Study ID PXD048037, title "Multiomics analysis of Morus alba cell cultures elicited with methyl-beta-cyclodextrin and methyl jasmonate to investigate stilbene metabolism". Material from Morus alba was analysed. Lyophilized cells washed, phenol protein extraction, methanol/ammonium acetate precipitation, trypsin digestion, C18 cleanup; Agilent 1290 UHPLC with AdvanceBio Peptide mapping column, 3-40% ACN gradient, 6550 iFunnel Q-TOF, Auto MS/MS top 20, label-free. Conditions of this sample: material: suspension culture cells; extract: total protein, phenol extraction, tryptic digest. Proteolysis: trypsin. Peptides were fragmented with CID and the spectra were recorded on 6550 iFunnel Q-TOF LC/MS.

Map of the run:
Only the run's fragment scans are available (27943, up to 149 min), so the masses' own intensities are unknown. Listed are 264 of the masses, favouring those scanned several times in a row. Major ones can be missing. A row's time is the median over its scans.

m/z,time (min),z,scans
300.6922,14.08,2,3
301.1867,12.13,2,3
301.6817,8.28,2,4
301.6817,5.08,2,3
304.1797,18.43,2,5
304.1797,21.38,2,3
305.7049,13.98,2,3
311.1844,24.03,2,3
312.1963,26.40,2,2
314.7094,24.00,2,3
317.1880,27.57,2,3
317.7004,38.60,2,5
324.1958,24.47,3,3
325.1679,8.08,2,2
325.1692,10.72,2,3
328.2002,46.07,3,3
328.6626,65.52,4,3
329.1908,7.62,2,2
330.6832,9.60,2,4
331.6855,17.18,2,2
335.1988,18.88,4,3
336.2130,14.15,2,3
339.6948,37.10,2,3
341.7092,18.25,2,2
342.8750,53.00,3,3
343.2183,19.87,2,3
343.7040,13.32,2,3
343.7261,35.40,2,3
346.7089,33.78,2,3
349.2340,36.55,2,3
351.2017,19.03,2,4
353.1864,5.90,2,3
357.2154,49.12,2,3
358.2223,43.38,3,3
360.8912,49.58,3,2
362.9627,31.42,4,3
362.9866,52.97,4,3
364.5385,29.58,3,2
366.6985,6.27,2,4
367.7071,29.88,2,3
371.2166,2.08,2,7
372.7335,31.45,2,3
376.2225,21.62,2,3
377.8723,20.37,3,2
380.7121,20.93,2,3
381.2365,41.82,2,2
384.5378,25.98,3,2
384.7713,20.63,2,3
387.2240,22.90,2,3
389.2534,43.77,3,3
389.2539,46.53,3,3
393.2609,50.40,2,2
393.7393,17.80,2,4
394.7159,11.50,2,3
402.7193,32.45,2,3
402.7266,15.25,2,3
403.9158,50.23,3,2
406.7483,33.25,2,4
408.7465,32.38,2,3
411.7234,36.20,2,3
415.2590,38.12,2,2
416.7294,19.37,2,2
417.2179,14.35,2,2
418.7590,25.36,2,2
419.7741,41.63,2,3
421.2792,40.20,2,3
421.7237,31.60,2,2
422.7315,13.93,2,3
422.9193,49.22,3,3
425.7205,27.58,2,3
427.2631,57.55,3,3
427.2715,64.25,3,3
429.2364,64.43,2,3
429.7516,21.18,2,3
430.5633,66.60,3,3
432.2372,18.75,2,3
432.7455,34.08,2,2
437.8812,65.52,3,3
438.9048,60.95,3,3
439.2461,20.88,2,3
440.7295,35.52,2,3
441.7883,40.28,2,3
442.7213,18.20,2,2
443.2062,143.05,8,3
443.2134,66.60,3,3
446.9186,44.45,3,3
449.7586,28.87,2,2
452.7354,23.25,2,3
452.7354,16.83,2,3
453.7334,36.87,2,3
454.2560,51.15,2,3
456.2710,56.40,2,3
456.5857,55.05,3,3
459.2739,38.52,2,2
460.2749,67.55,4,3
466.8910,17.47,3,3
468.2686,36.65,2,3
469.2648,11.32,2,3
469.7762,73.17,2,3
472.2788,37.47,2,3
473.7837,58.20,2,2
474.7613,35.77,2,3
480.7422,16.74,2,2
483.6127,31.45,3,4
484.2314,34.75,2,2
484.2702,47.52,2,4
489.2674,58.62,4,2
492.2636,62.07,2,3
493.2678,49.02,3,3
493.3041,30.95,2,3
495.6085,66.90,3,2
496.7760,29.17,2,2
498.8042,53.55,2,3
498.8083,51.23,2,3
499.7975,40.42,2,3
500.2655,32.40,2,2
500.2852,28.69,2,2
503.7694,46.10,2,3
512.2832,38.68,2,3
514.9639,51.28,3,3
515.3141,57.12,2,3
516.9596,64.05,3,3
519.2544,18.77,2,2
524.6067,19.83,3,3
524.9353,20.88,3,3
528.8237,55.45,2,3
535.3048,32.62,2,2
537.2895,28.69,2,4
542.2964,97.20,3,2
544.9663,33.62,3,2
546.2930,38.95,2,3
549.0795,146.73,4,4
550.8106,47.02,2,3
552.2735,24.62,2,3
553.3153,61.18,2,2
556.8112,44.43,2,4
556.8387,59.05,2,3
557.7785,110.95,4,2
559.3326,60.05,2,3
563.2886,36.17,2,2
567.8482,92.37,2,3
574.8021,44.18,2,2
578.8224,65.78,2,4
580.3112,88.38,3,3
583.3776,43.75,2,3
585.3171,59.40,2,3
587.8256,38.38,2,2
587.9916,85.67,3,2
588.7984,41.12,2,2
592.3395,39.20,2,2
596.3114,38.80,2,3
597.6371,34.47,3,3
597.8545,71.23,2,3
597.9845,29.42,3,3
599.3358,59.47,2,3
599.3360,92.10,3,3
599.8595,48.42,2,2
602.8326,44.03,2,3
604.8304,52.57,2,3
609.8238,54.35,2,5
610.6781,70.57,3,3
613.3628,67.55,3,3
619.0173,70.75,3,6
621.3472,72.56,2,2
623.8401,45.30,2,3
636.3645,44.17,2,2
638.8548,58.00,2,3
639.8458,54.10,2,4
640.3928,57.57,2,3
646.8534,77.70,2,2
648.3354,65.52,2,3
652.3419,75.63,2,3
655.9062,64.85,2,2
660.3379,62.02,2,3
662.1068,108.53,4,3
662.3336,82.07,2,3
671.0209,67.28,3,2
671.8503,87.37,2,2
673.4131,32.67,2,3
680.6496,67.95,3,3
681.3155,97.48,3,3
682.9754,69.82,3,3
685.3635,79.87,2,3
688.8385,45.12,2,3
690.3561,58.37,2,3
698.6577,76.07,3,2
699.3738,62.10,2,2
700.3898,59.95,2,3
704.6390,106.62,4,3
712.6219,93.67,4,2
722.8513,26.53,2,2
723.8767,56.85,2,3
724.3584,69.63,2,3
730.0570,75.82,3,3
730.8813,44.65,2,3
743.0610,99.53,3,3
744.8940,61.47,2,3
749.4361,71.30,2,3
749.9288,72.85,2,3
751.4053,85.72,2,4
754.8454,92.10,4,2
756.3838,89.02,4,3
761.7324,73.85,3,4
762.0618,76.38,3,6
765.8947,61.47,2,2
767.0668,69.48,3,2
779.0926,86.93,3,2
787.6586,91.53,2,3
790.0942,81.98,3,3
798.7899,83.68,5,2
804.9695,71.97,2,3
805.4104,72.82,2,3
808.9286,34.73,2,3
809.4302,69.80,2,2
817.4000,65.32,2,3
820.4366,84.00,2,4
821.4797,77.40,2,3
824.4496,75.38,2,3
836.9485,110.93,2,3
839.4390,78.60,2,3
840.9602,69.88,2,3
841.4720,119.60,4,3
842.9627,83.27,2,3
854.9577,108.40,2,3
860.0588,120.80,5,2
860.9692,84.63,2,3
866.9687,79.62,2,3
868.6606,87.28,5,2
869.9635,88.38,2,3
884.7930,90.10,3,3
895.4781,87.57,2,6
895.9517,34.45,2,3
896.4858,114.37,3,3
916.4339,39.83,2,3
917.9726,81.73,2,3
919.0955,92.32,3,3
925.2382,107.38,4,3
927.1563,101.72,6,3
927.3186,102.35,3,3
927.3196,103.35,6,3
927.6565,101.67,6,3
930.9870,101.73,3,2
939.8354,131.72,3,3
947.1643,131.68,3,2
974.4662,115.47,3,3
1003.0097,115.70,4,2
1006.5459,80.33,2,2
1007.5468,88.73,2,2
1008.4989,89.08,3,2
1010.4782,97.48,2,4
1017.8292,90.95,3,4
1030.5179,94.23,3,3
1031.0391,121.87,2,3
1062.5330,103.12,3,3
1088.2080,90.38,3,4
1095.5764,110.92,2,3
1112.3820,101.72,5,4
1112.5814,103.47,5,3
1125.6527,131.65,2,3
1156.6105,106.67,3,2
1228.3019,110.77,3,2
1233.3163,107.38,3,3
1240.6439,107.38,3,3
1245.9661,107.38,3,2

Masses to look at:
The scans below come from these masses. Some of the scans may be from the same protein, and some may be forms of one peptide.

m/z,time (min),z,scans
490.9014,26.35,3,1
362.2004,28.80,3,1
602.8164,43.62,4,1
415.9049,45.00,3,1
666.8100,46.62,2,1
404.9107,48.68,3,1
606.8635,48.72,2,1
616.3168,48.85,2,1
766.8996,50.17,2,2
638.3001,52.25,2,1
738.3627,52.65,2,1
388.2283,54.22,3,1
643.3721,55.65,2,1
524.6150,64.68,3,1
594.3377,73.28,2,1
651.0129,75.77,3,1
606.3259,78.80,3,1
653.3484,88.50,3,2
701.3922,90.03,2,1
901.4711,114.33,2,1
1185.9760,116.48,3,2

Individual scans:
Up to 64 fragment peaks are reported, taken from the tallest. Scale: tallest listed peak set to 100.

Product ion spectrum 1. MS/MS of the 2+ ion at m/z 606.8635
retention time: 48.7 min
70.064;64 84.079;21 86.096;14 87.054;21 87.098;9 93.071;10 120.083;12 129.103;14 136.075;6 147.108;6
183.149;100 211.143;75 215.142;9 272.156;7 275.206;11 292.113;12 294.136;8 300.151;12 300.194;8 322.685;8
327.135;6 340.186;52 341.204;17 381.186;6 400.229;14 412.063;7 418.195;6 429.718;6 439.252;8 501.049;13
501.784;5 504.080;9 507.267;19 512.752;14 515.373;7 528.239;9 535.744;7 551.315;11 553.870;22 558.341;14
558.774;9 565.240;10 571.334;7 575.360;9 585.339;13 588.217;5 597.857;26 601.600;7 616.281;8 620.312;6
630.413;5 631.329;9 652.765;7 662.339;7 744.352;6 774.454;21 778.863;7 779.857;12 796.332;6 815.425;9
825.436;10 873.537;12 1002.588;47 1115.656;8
Suggested sequence: PIEVTVGELKK
P(correct): 0.99
Protein: NADP-dependent oxidoreductase domain-containing protein (L484_022319, W9QJ44, Morus notabilis)
Peak annotations:
70.064 → immonium P
84.079 → immonium K-NH3
86.096 → immonium L/I
129.103 → y1-H2O
183.149 → a2
211.143 → b2
275.206 → y2
340.186 → b3
439.252 → b4
558.341 → y10^2
597.857 → prec-H2O^2
825.436 → b8
873.537 → y8
1002.588 → y9
1115.656 → y10

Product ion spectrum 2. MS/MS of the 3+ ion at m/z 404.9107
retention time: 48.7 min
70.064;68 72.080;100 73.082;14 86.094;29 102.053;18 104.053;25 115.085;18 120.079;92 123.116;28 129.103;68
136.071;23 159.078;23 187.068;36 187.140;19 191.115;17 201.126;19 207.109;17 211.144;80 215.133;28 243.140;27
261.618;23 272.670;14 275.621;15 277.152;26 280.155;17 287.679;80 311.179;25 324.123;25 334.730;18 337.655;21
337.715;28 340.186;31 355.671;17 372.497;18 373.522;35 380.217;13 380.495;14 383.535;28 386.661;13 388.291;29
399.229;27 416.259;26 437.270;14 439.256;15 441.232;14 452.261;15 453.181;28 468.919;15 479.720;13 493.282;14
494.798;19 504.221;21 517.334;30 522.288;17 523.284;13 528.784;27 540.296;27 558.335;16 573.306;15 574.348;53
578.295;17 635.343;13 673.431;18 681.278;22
Same neutral mass as scan 1, in a different charge state and at about the same time. Shared peaks include that scan's b2, b3, b4 and y10^2.
Suggested sequence: PIEVTVGELKK
P(correct): 0.99
Protein: NADP-dependent oxidoreductase domain-containing protein (L484_022319, W9QJ44, Morus notabilis)
Peak annotations:
70.064 → immonium P
72.080 → immonium V
73.082 → immonium V M+1
86.094 → immonium L/I
102.053 → immonium E
129.103 → y1-H2O
211.144 → b2
287.679 → y5^2
340.186 → b3
388.291 → y3
399.229 → prec-NH3^3
437.270 → y8^2
439.256 → b4
493.282 → y9-NH3^2
517.334 → y4
522.288 → b5-H2O
540.296 → b5
558.335 → y10^2
574.348 → y5
673.431 → y6

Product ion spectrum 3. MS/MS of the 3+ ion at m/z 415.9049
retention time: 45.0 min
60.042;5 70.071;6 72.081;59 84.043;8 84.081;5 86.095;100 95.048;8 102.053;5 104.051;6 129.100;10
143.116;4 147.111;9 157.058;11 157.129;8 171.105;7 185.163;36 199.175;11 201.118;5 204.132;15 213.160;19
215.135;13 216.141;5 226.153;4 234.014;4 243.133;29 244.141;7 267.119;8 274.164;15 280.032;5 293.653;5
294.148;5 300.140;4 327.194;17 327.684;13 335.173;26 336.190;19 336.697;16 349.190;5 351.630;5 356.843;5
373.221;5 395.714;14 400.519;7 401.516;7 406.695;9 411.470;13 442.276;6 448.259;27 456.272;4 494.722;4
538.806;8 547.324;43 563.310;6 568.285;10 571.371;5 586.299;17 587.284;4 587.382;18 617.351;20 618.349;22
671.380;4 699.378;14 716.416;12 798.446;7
Suggested sequence: GLRGDSIVLMGK
P(correct): 0.99
Protein: 60S acidic ribosomal protein P0 (L484_026391, W9R644, Morus notabilis)
Peak annotations:
72.081 → immonium V
84.081 → immonium K-NH3
86.095 → immonium L/I
104.051 → immonium M
143.116 → a2
147.111 → y1
185.163 → int(IV-CO)
204.132 → y2
213.160 → int(IV)
274.164 → y5^2
293.653 → b6^2
335.173 → y3
448.259 → y4
456.272 → b9^2
547.324 → y5
568.285 → b6-H2O
586.299 → b6
671.380 → a7
699.378 → b7
798.446 → b8

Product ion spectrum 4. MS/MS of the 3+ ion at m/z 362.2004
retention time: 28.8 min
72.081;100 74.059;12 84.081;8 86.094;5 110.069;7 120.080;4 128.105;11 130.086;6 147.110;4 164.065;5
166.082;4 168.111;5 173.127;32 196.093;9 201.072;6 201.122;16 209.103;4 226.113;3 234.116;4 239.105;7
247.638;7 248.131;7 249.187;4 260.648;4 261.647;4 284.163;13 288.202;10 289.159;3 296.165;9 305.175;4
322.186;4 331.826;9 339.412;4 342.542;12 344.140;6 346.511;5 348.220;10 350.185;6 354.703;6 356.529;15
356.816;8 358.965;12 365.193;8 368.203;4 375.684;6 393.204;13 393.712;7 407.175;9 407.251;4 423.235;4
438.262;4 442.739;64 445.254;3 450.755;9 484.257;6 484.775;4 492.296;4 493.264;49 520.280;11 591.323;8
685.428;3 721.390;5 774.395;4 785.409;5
Suggested sequence: VTVGHAPTFR
P(correct): 0.99
Protein: TPX2 C-terminal domain-containing protein (L484_024558, W9RQU0, Morus notabilis)
Peak annotations:
72.081 → immonium V
74.059 → immonium T
110.069 → immonium H
120.080 → immonium F
173.127 → a2
201.122 → b2
209.103 → int(HA)
247.638 → b5^2
260.648 → y4^2
296.165 → y5^2
322.186 → y2
356.529 → prec-NH3^3
365.193 → int(VGHA)
393.204 → y7^2
423.235 → y3
442.739 → y8^2
484.257 → y9-H2O^2
493.264 → y9^2
520.280 → y4
591.323 → y5
785.409 → y7

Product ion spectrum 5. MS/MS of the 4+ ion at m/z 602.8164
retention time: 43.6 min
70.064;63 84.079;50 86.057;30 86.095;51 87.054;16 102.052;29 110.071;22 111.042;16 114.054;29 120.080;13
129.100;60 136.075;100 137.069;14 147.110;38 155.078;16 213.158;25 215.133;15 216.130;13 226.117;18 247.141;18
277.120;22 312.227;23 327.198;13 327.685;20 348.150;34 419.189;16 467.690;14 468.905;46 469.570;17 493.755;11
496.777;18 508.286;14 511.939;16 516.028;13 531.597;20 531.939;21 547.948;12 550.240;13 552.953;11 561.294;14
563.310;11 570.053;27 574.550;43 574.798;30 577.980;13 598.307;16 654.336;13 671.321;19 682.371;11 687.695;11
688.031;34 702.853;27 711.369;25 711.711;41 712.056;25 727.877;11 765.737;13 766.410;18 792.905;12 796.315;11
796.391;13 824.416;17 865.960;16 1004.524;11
Suggested sequence: (+42.01)-AYAAMKPTKPGLEEPQEQIHK
P(correct): 0.99
Protein: 40S ribosomal protein S20-2 (L484_014113, W9RZK8, Morus notabilis)
Peak annotations:
70.064 → immonium P
84.079 → immonium K-NH3
86.095 → immonium L/I
110.071 → immonium H
114.054 → b1
129.100 → y1-H2O
136.075 → immonium Y
147.110 → y1
226.117 → int(PQ)
277.120 → b2
327.198 → int(KPT)
327.685 → y5^2
348.150 → b3
419.189 → b4
468.905 → y12^3
493.755 → b9-H2O^2
508.286 → y4-NH3
550.240 → b5
574.550 → y20^4
574.798 → y20^4 M+1
598.307 → prec-H2O^4
654.336 → y11^2
671.321 → b18^3
687.695 → y18^3
702.853 → y12^2
711.369 → y19^3
765.737 → y20^3
865.960 → y15^2
1004.524 → b9

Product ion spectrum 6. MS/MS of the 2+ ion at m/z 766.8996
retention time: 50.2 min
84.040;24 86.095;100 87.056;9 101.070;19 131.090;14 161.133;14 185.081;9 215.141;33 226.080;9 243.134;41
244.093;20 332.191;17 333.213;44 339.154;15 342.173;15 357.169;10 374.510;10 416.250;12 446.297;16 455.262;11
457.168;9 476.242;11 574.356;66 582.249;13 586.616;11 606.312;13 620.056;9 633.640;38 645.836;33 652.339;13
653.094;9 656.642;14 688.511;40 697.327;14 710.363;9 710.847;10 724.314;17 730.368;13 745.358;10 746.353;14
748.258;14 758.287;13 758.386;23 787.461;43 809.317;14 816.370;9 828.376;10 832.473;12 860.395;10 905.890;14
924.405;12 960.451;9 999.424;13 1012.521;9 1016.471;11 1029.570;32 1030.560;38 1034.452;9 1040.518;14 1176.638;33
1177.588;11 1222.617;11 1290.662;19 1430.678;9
Suggested sequence: IENFNQNVGALSVK
P(correct): 0.90
Protein: NADP-dependent oxidoreductase domain-containing protein (L484_022319, W9QJ44, Morus notabilis)
Peak annotations:
86.095 → immonium L/I
87.056 → immonium N
101.070 → immonium Q
215.141 → a2
226.080 → int(EN-H2O)
243.134 → b2
244.093 → int(EN)
333.213 → y3
446.297 → y4
574.356 → y6
645.836 → y12^2
710.363 → y13^2
746.353 → b6
758.386 → prec-NH3^2
787.461 → y8
860.395 → b7
1016.471 → b9
1029.570 → y10
1176.638 → y11
1290.662 → y12

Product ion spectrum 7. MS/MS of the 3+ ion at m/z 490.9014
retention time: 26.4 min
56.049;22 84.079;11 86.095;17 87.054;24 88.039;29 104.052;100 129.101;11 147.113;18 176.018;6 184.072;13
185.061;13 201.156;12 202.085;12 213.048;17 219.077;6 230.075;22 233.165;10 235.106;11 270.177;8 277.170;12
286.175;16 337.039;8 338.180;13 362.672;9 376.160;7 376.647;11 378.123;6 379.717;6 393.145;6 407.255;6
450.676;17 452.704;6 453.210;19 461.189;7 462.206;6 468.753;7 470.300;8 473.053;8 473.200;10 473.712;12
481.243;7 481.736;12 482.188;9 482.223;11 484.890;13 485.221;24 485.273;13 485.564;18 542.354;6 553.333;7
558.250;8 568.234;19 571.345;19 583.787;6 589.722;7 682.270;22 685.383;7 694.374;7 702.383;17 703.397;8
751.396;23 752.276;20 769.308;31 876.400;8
Suggested sequence: KLVETMSNDDYR
P(correct): 0.99
Protein: NADP-dependent oxidoreductase domain-containing protein (L484_022319, W9QJ44, Morus notabilis)
Peak annotations:
84.079 → immonium K-NH3
86.095 → immonium L/I
87.054 → immonium N
88.039 → immonium D
104.052 → immonium M
219.077 → int(MS)
230.075 → int(ND)
277.170 → b5-H2O^2
286.175 → b5^2
338.180 → y2
376.647 → y6-NH3^2
450.676 → y7^2
453.210 → y3
470.300 → b4
484.890 → prec-H2O^3
485.221 → prec-NH3^3
553.333 → b5-H2O
558.250 → b10-H2O^2
568.234 → y4
571.345 → b5
682.270 → y5
702.383 → b6
752.276 → y6-NH3
769.308 → y6

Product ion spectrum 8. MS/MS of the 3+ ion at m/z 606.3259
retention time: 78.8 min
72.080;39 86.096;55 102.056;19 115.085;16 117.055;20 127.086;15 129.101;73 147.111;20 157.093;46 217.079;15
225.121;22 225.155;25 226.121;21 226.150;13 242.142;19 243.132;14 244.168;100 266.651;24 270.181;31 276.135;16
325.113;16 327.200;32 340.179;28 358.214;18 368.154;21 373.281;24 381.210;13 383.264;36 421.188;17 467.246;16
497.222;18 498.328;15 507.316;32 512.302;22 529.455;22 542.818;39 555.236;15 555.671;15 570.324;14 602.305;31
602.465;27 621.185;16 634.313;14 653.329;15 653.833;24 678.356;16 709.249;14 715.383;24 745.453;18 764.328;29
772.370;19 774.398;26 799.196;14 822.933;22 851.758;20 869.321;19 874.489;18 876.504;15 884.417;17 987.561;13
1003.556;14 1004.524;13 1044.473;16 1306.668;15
Suggested sequence: GVLLESGSAEEFQLLPK
P(correct): 0.99
Protein: monodehydroascorbate reductase (NADH) (L484_024220, W9QH91, Morus notabilis)
Peak annotations:
72.080 → immonium V
86.096 → immonium L/I
129.101 → a2
147.111 → y1
157.093 → b2
244.168 → y2
270.181 → b3
383.264 → b4
512.302 → b5
653.329 → y12^2
745.453 → y6
774.398 → y14^2
874.489 → y7
1003.556 → y8

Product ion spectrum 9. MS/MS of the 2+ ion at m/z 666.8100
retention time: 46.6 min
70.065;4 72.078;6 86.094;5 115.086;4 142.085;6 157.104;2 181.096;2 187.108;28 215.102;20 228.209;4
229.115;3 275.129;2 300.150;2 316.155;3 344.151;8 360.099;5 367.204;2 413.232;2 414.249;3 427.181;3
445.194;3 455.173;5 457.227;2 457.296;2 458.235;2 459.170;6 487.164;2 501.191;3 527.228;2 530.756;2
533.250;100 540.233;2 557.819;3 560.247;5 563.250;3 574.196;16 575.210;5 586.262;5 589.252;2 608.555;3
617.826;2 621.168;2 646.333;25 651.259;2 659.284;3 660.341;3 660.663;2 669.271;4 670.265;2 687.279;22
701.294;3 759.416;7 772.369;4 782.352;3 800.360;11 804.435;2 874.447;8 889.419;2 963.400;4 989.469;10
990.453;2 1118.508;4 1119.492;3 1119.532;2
Suggested sequence: DVEDDIIPTC(+57.02)R
P(correct): 0.99
Protein: NADP-dependent oxidoreductase domain-containing protein (L484_022319, W9QJ44, Morus notabilis)
Peak annotations:
70.065 → immonium P
72.078 → immonium V
86.094 → immonium L/I
187.108 → a2
215.102 → b2
457.227 → int(DDII)
459.170 → b4
533.250 → y4
574.196 → b5
646.333 → y5
659.284 → a6
669.271 → b6-H2O
687.279 → b6
759.416 → y6
772.369 → a7
782.352 → b7-H2O
800.360 → b7
874.447 → y7
989.469 → y8
1118.508 → y9

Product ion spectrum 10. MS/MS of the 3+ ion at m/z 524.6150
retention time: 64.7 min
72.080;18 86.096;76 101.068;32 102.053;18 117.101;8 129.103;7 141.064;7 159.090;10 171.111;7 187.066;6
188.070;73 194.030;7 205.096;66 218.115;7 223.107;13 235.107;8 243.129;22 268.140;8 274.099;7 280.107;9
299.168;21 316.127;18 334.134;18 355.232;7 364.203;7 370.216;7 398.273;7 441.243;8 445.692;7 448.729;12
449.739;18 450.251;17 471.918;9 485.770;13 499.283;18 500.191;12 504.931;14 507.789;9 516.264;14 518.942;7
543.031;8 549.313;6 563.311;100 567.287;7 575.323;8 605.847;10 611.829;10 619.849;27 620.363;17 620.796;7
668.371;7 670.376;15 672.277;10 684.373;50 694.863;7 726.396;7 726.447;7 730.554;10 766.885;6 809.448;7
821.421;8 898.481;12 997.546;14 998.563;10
Suggested sequence: AHAVHPITAVQLEW
P(correct): 0.99
Protein: NADP-dependent oxidoreductase domain-containing protein (L484_022319, W9QJ44, Morus notabilis)
Peak annotations:
72.080 → immonium V
86.096 → immonium L/I
102.053 → immonium E
159.090 → immonium W
171.111 → int(AV)
205.096 → y1
299.168 → int(AVQ)
316.127 → y2-H2O
334.134 → y2
449.739 → b9^2
499.283 → b10^2
516.264 → b5
518.942 → prec-NH3^3
563.311 → b11^2
619.849 → b12^2
684.373 → b13^2
726.396 → b7
809.448 → b8-H2O
898.481 → b9
997.546 → b10

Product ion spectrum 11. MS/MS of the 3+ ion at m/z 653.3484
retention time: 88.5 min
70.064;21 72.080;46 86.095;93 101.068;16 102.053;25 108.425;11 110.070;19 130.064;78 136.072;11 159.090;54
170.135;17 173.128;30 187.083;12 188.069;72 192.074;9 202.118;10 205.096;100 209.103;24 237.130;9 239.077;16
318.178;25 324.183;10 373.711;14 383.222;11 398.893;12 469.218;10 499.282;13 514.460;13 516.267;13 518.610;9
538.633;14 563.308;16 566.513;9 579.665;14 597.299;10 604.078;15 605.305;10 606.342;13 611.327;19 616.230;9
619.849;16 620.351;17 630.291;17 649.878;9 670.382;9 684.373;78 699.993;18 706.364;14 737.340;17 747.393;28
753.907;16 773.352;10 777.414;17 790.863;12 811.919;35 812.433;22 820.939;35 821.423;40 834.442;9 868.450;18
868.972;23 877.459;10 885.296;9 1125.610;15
Relative to scan 10, the neutral mass is about 386.20 Da heavier. The peaks in common include scan 10's b5, b10^2, b11^2, b12^2, b13^2 and y1.
Suggested sequence: AHAVHPITAVQLEWSLW
P(correct): 0.99
Protein: NADP-dependent oxidoreductase domain-containing protein (L484_022319, W9QJ44, Morus notabilis)
Peak annotations:
70.064 → immonium P
72.080 → immonium V
86.095 → immonium L/I
102.053 → immonium E
110.070 → immonium H
159.090 → immonium W
205.096 → y1
209.103 → b2
318.178 → y2
499.282 → b10^2
516.267 → b5
563.308 → b11^2
619.849 → b12^2
620.351 → b12^2 M+1
684.373 → b13^2
777.414 → b14^2
811.919 → b15-H2O^2
820.939 → b15^2
868.450 → b16-H2O^2
877.459 → b16^2
1125.610 → b11

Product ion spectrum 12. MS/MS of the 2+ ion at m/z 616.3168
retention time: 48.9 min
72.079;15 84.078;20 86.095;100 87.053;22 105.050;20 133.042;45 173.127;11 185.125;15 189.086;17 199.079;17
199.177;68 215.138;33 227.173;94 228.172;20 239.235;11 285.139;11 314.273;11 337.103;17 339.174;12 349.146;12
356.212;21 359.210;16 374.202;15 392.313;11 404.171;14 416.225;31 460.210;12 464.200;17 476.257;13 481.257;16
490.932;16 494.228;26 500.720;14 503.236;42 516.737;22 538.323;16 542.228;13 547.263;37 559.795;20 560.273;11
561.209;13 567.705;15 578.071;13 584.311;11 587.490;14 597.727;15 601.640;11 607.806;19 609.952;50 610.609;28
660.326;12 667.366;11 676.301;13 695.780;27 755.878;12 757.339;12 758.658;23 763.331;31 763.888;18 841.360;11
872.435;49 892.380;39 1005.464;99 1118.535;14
Suggested sequence: LLLESEMGSPR
P(correct): 0.90
Protein: Trihelix transcription factor GT-3b (L484_022721, W9SMK5, Morus notabilis)
Peak annotations:
86.095 → immonium L/I
199.177 → a2
227.173 → b2
359.210 → y3
416.225 → y4
494.228 → y9-H2O^2
503.236 → y9^2
538.323 → b5-H2O
547.263 → y5
607.806 → prec-NH3^2
667.366 → b6-H2O
676.301 → y6
763.331 → y7
892.380 → y8
1005.464 → y9
1118.535 → y10

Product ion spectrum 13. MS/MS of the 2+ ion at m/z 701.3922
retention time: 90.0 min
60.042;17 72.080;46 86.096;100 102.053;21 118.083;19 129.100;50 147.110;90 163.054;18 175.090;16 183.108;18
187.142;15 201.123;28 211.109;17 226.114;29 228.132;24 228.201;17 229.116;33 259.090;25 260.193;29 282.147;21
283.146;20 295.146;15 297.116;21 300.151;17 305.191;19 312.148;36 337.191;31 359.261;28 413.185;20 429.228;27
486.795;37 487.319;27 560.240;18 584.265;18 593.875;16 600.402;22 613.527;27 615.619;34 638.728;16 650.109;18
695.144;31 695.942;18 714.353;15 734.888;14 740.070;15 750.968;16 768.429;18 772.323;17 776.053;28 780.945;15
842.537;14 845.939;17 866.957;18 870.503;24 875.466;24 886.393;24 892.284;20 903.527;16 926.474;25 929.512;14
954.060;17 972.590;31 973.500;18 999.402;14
Suggested sequence: EVAMEELLQVIK
P(correct): 0.90
Protein: DUF1499 domain-containing protein (L484_022429, W9QS21, Morus notabilis)
Peak annotations:
72.080 → immonium V
86.096 → immonium L/I
102.053 → a1
129.100 → y1-H2O
147.110 → y1
201.123 → a2
211.109 → b2-H2O
229.116 → b2
260.193 → y2
282.147 → b3-H2O
300.151 → b3
359.261 → y3
413.185 → b4-H2O
487.319 → y4
560.240 → b5
600.402 → y5
842.537 → y7

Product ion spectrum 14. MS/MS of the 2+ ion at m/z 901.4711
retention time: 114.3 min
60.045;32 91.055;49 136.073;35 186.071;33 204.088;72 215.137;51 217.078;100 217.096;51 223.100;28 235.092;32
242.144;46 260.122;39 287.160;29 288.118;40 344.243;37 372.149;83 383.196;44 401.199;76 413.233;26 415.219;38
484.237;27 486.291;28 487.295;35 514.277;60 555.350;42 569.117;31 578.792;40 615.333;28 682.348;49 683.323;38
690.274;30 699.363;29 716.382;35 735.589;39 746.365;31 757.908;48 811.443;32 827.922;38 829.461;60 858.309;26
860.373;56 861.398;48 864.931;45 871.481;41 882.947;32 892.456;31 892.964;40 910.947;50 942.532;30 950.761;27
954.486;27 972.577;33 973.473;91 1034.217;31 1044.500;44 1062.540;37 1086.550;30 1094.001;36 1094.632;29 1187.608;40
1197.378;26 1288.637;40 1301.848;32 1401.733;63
Suggested sequence: TDALLTTLLNNFIHES
P(correct): 0.99
Protein: Trihelix transcription factor GT-3b (L484_022721, W9SMK5, Morus notabilis)
Peak annotations:
217.078 → b2
235.092 → y2
260.122 → a3
288.118 → b3
372.149 → y3
383.196 → b4-H2O
401.199 → b4
413.233 → int(DALL)
486.291 → a5
514.277 → b5
615.333 → b6
716.382 → b7
757.908 → y13^2
811.443 → b8-H2O
829.461 → b8
860.373 → y7
892.456 → prec-H2O^2
892.964 → prec-NH3^2
942.532 → b9
973.473 → y8
1086.550 → y9
1187.608 → y10
1288.637 → y11
1401.733 → y12

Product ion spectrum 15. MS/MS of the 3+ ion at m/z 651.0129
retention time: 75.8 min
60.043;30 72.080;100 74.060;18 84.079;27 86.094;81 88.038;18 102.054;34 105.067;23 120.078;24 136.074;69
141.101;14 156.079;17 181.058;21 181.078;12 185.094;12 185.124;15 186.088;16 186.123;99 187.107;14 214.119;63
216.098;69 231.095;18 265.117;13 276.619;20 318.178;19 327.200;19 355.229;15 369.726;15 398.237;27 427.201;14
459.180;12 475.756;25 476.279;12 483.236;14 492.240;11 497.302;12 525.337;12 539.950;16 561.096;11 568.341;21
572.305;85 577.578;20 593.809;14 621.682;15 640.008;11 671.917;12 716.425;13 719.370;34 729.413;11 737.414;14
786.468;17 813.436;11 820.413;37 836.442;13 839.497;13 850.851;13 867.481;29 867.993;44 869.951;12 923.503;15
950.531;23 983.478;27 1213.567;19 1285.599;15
Suggested sequence: NVLAVAVATEYTFPQAEK
P(correct): 0.99
Protein: 60S acidic ribosomal protein P0 (L484_026391, W9R644, Morus notabilis)
Peak annotations:
72.080 → immonium V
74.060 → y1^2
86.094 → immonium L/I
102.054 → immonium E
120.078 → immonium F
136.074 → immonium Y
186.123 → a2
214.119 → b2
231.095 → int(TE)
265.117 → int(YT)
327.200 → b3
398.237 → b4
483.236 → y8-H2O^2
492.240 → y8^2
497.302 → b5
568.341 → b6
572.305 → y5
719.370 → y6
820.413 → y7
839.497 → b9
950.531 → b10-H2O
983.478 → y8
1213.567 → y10

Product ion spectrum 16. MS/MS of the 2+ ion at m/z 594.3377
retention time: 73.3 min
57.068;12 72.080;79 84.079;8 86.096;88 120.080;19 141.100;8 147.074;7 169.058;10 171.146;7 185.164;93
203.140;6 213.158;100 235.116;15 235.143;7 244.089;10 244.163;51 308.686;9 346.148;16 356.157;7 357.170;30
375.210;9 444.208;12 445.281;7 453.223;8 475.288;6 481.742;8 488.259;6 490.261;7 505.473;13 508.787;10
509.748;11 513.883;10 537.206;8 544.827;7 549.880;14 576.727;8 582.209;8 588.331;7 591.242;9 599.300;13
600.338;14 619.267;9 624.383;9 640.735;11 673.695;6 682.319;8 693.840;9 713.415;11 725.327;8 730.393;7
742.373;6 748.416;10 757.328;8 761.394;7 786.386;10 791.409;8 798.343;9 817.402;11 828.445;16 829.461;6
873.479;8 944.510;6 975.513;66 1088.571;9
Suggested sequence: VLFDLNEIPK
P(correct): 0.99
Protein: Multiple C2 and transmembrane domain-containing protein 2 (L484_028053, W9SID2, Morus notabilis)
Peak annotations:
72.080 → immonium V
86.096 → immonium L/I
120.080 → immonium F
185.164 → a2
213.158 → b2
244.163 → y2
488.259 → y8^2
588.331 → b5
600.338 → y5
713.415 → y6
828.445 → y7
944.510 → b8
975.513 → y8

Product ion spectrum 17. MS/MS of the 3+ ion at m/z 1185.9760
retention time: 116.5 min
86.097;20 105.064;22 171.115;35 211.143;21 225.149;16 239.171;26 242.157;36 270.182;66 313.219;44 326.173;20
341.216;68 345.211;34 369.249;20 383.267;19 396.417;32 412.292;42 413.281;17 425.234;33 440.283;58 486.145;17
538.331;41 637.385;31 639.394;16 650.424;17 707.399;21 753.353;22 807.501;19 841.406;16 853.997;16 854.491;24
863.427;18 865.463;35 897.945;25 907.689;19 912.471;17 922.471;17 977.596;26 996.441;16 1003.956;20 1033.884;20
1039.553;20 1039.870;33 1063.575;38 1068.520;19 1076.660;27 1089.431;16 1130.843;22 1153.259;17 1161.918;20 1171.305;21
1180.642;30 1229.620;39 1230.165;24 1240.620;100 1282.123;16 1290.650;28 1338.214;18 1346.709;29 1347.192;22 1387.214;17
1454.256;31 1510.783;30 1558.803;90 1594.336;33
Suggested sequence: VGLVAPIDVIVPPGNTGLDPSQTSFFQVLNIPTK plus a sodium ion in place of a proton (+21.982 Da), site not determined
P(correct): 0.40
Protein: 60S acidic ribosomal protein P0 (L484_026391, W9R644, Morus notabilis), if the peptide is right
Peak annotations:
86.097 → immonium L/I
270.182 → b3
326.173 → int(PID)
341.216 → int(QVL)
345.211 → y3
369.249 → b4
412.292 → a5
440.283 → b5
650.424 → b7
922.471 → y16^2
977.596 → b10
1076.660 → b11
1240.620 → y23^2
1338.214 → y25-NH3^2
1346.709 → y25^2
1387.214 → y26-H2O^2
1558.803 → y29^2
1594.336 → y30^2

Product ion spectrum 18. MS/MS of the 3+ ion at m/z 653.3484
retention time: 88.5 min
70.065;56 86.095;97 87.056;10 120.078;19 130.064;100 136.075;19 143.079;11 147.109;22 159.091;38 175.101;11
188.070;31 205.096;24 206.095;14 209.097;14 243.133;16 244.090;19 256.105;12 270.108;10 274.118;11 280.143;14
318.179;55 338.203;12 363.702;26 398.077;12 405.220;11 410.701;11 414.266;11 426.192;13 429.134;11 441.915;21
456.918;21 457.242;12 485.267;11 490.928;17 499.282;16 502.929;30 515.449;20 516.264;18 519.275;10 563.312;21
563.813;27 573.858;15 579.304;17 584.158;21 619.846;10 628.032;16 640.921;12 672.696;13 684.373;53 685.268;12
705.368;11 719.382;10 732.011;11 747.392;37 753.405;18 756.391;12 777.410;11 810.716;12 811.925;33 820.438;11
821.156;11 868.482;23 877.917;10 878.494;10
Same precursor as scan 11 and at about the same time. Recurring here: scan 11's b5, b10^2, b11^2, b12^2, b13^2, b14^2, y1 and y2.
Suggested sequence: AHAVHPITAVQLEWSLW
P(correct): 0.99
Protein: NADP-dependent oxidoreductase domain-containing protein (L484_022319, W9QJ44, Morus notabilis)
Peak annotations:
70.065 → immonium P
86.095 → immonium L/I
159.091 → immonium W
205.096 → y1
280.143 → b3
318.179 → y2
363.702 → b7^2
405.220 → y3
499.282 → b10^2
516.264 → b5
563.312 → b11^2
563.813 → b11^2 M+1
619.846 → b12^2
684.373 → b13^2
777.410 → b14^2
811.925 → b15-H2O^2
868.482 → b16-H2O^2

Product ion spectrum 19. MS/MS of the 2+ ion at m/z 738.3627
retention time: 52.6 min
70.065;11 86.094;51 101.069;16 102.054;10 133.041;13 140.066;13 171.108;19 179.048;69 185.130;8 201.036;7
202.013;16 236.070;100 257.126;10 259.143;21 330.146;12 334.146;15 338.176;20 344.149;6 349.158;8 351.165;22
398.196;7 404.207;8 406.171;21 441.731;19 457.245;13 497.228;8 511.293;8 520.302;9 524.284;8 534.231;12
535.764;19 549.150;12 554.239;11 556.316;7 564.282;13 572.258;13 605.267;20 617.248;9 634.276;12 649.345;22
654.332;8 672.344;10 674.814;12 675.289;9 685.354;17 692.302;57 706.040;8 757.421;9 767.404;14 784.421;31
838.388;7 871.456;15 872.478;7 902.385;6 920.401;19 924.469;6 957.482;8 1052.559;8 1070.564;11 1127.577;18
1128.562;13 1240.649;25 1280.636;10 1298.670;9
Suggested sequence: LGSQGLEVSAQGLGC(+57.02)
P(correct): 0.99
Protein: NADP-dependent oxidoreductase domain-containing protein (L484_022319, W9QJ44, Morus notabilis)
Peak annotations:
86.094 → immonium L/I
101.069 → immonium Q
102.054 → immonium E
133.041 → immonium C(cam)
179.048 → y1
236.070 → y2
257.126 → int(AQG)
349.158 → y3
406.171 → y4
534.231 → y5
556.316 → b6
605.267 → y6
675.289 → y7-NH3
685.354 → b7
692.302 → y7
767.404 → b8-NH3
784.421 → b8
871.456 → b9
920.401 → y9
924.469 → b10-H2O
1070.564 → b11
1127.577 → b12
1240.649 → b13
1280.636 → b14-NH3

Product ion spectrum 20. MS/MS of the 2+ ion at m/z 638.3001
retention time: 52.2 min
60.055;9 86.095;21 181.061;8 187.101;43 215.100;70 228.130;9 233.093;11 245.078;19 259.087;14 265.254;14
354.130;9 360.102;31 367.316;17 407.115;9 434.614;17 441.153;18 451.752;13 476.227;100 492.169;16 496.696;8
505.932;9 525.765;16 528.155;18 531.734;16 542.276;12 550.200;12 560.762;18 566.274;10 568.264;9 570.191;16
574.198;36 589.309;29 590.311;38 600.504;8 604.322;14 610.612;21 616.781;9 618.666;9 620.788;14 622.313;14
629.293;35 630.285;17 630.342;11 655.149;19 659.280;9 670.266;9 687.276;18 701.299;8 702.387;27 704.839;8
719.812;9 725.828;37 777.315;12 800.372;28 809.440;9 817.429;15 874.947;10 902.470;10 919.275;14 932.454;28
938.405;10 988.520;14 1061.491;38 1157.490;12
Relative to scan 9, this peptide measures about 57.02 Da lighter. Shared peaks include that scan's b2, b5, b6 and b7. Moved by the same mass: scan 9's y4 to 476.227, y5 to 589.309, y6 to 702.387, y7 to 817.429, y8 to 932.454.
Suggested sequence: DVEDDIIPTCR
P(correct): 0.99
Protein: NADP-dependent oxidoreductase domain-containing protein (L484_022319, W9QJ44, Morus notabilis)
Peak annotations:
86.095 → immonium L/I
215.100 → b2
360.102 → int(EDD)
441.153 → b4-H2O
476.227 → y4
574.198 → b5
589.309 → y5
629.293 → prec-H2O^2
687.276 → b6
702.387 → y6
800.372 → b7
817.429 → y7
932.454 → y8
1061.491 → y9

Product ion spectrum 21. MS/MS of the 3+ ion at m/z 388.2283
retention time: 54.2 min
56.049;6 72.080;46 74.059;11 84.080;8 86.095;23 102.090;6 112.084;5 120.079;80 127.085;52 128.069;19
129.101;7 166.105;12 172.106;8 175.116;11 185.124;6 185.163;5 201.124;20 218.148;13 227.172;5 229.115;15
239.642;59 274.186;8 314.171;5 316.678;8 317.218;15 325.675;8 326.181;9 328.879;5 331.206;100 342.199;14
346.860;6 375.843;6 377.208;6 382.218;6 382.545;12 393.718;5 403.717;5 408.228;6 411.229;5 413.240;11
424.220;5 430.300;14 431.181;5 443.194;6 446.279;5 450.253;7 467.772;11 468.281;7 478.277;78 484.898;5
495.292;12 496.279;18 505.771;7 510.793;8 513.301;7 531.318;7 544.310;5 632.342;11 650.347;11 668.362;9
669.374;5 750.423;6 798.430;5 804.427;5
Suggested sequence: VELATK(+43.01)FGVR
P(correct): 0.90
Protein: NADP-dependent oxidoreductase domain-containing protein (L484_022319, W9QJ44, Morus notabilis)
Peak annotations:
72.080 → immonium V
74.059 → immonium T
86.095 → immonium L/I
120.079 → immonium F
166.105 → y3^2
175.116 → y1
201.124 → a2
229.115 → b2
239.642 → y4^2
274.186 → y2
314.171 → int(ELA)
316.678 → y5-NH3^2
331.206 → y3
342.199 → b3
382.218 → prec-H2O^3
382.545 → prec-NH3^3
411.229 → y7^2
413.240 → b4
467.772 → y8^2
478.277 → y4
496.279 → b5-H2O
632.342 → y5-NH3
668.362 → b6-NH3
750.423 → y6
804.427 → y7-NH3

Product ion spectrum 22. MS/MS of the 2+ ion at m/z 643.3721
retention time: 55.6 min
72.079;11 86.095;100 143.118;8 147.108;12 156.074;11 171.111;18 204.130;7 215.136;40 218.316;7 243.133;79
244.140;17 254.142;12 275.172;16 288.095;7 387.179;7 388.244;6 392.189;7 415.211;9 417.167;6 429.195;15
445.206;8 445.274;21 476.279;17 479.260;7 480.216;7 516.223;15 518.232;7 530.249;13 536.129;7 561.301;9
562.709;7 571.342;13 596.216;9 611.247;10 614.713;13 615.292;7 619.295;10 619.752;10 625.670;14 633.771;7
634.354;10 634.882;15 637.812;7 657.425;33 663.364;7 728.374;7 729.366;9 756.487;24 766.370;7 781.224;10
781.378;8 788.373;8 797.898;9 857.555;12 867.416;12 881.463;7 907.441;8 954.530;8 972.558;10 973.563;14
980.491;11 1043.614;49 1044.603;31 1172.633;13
Suggested sequence: IEADTVVIGIGAK
P(correct): 0.99
Protein: monodehydroascorbate reductase (NADH) (L484_024220, W9QH91, Morus notabilis)
Peak annotations:
72.079 → immonium V
86.095 → immonium L/I
143.118 → int(IG-CO)
171.111 → int(IG)
215.136 → a2
243.133 → b2
275.172 → y3
429.195 → b4
445.274 → y5
530.249 → b5
634.354 → prec-H2O^2
657.425 → y7
728.374 → b7
756.487 → y8
857.555 → y9
972.558 → y10
1043.614 → y11
1172.633 → y12

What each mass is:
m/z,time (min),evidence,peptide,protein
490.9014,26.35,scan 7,KLVETMSNDDYR,NADP-dependent oxidoreductase domain-containing protein (W9QJ44)
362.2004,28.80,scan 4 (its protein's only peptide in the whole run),VTVGHAPTFR,TPX2 C-terminal domain-containing protein (W9RQU0) (rests on one peptide)
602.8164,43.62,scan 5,(+42.01)-AYAAMKPTKPGLEEPQEQIHK,40S ribosomal protein S20-2 (W9RZK8)
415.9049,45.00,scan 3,GLRGDSIVLMGK,60S acidic ribosomal protein P0 (W9R644)
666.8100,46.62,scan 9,DVEDDIIPTC(+57.02)R,NADP-dependent oxidoreductase domain-containing protein (W9QJ44)
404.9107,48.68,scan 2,PIEVTVGELKK,NADP-dependent oxidoreductase domain-containing protein (W9QJ44)
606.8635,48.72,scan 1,PIEVTVGELKK,NADP-dependent oxidoreductase domain-containing protein (W9QJ44)
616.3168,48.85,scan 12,LLLESEMGSPR,Trihelix transcription factor GT-3b (W9SMK5)
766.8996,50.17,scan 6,IENFNQNVGALSVK,NADP-dependent oxidoreductase domain-containing protein (W9QJ44)
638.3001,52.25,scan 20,DVEDDIIPTCR,NADP-dependent oxidoreductase domain-containing protein (W9QJ44)
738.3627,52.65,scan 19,LGSQGLEVSAQGLGC(+57.02),NADP-dependent oxidoreductase domain-containing protein (W9QJ44)
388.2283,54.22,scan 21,VELATK(+43.01)FGVR,NADP-dependent oxidoreductase domain-containing protein (W9QJ44)
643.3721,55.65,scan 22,IEADTVVIGIGAK,monodehydroascorbate reductase (NADH) (W9QH91)
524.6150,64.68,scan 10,AHAVHPITAVQLEW,NADP-dependent oxidoreductase domain-containing protein (W9QJ44)
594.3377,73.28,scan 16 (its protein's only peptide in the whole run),VLFDLNEIPK,Multiple C2 and transmembrane domain-containing protein 2 (W9SID2) (rests on one peptide)
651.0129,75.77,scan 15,NVLAVAVATEYTFPQAEK,60S acidic ribosomal protein P0 (W9R644)
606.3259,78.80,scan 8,GVLLESGSAEEFQLLPK,monodehydroascorbate reductase (NADH) (W9QH91)
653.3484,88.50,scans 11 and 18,AHAVHPITAVQLEWSLW,NADP-dependent oxidoreductase domain-containing protein (W9QJ44)
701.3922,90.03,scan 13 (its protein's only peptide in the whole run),EVAMEELLQVIK,DUF1499 domain-containing protein (W9QS21) (rests on one peptide)
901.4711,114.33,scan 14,TDALLTTLLNNFIHES,Trihelix transcription factor GT-3b (W9SMK5)
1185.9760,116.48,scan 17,"VGLVAPIDVIVPPGNTGLDPSQTSFFQVLNIPTK, carrying a sodium ion in place of a proton (+21.982 Da) at an undetermined site (only a guess)","60S acidic ribosomal protein P0 (W9R644), if the peptide is right"

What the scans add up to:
- Scans 1, 2, 6, 7, 9, 10, 11, 18, 19, 20 and 21: 8 peptides of NADP-dependent oxidoreductase domain-containing protein (L484_022319, W9QJ44, Morus notabilis). These scans cover residues 12-26, 84-93, 138-148, 171-187, 190-200, 222-233 and 289-302 of its 344 residues.
- Scans 3 and 15: 2 peptides of 60S acidic ribosomal protein P0 (L484_026391, W9R644, Morus notabilis). These scans cover residues 47-58 and 250-267 of its 320 residues. Scan 17 may belong here too.
- Scans 8 and 22: 2 peptides of monodehydroascorbate reductase (NADH) (L484_024220, W9QH91, Morus notabilis). These scans cover residues 297-309 and 439-455 of its 491 residues.
- Scans 12 and 14: 2 peptides of Trihelix transcription factor GT-3b (L484_022721, W9SMK5, Morus notabilis). These scans cover residues 132-142 and 279-294 of its 294 residues.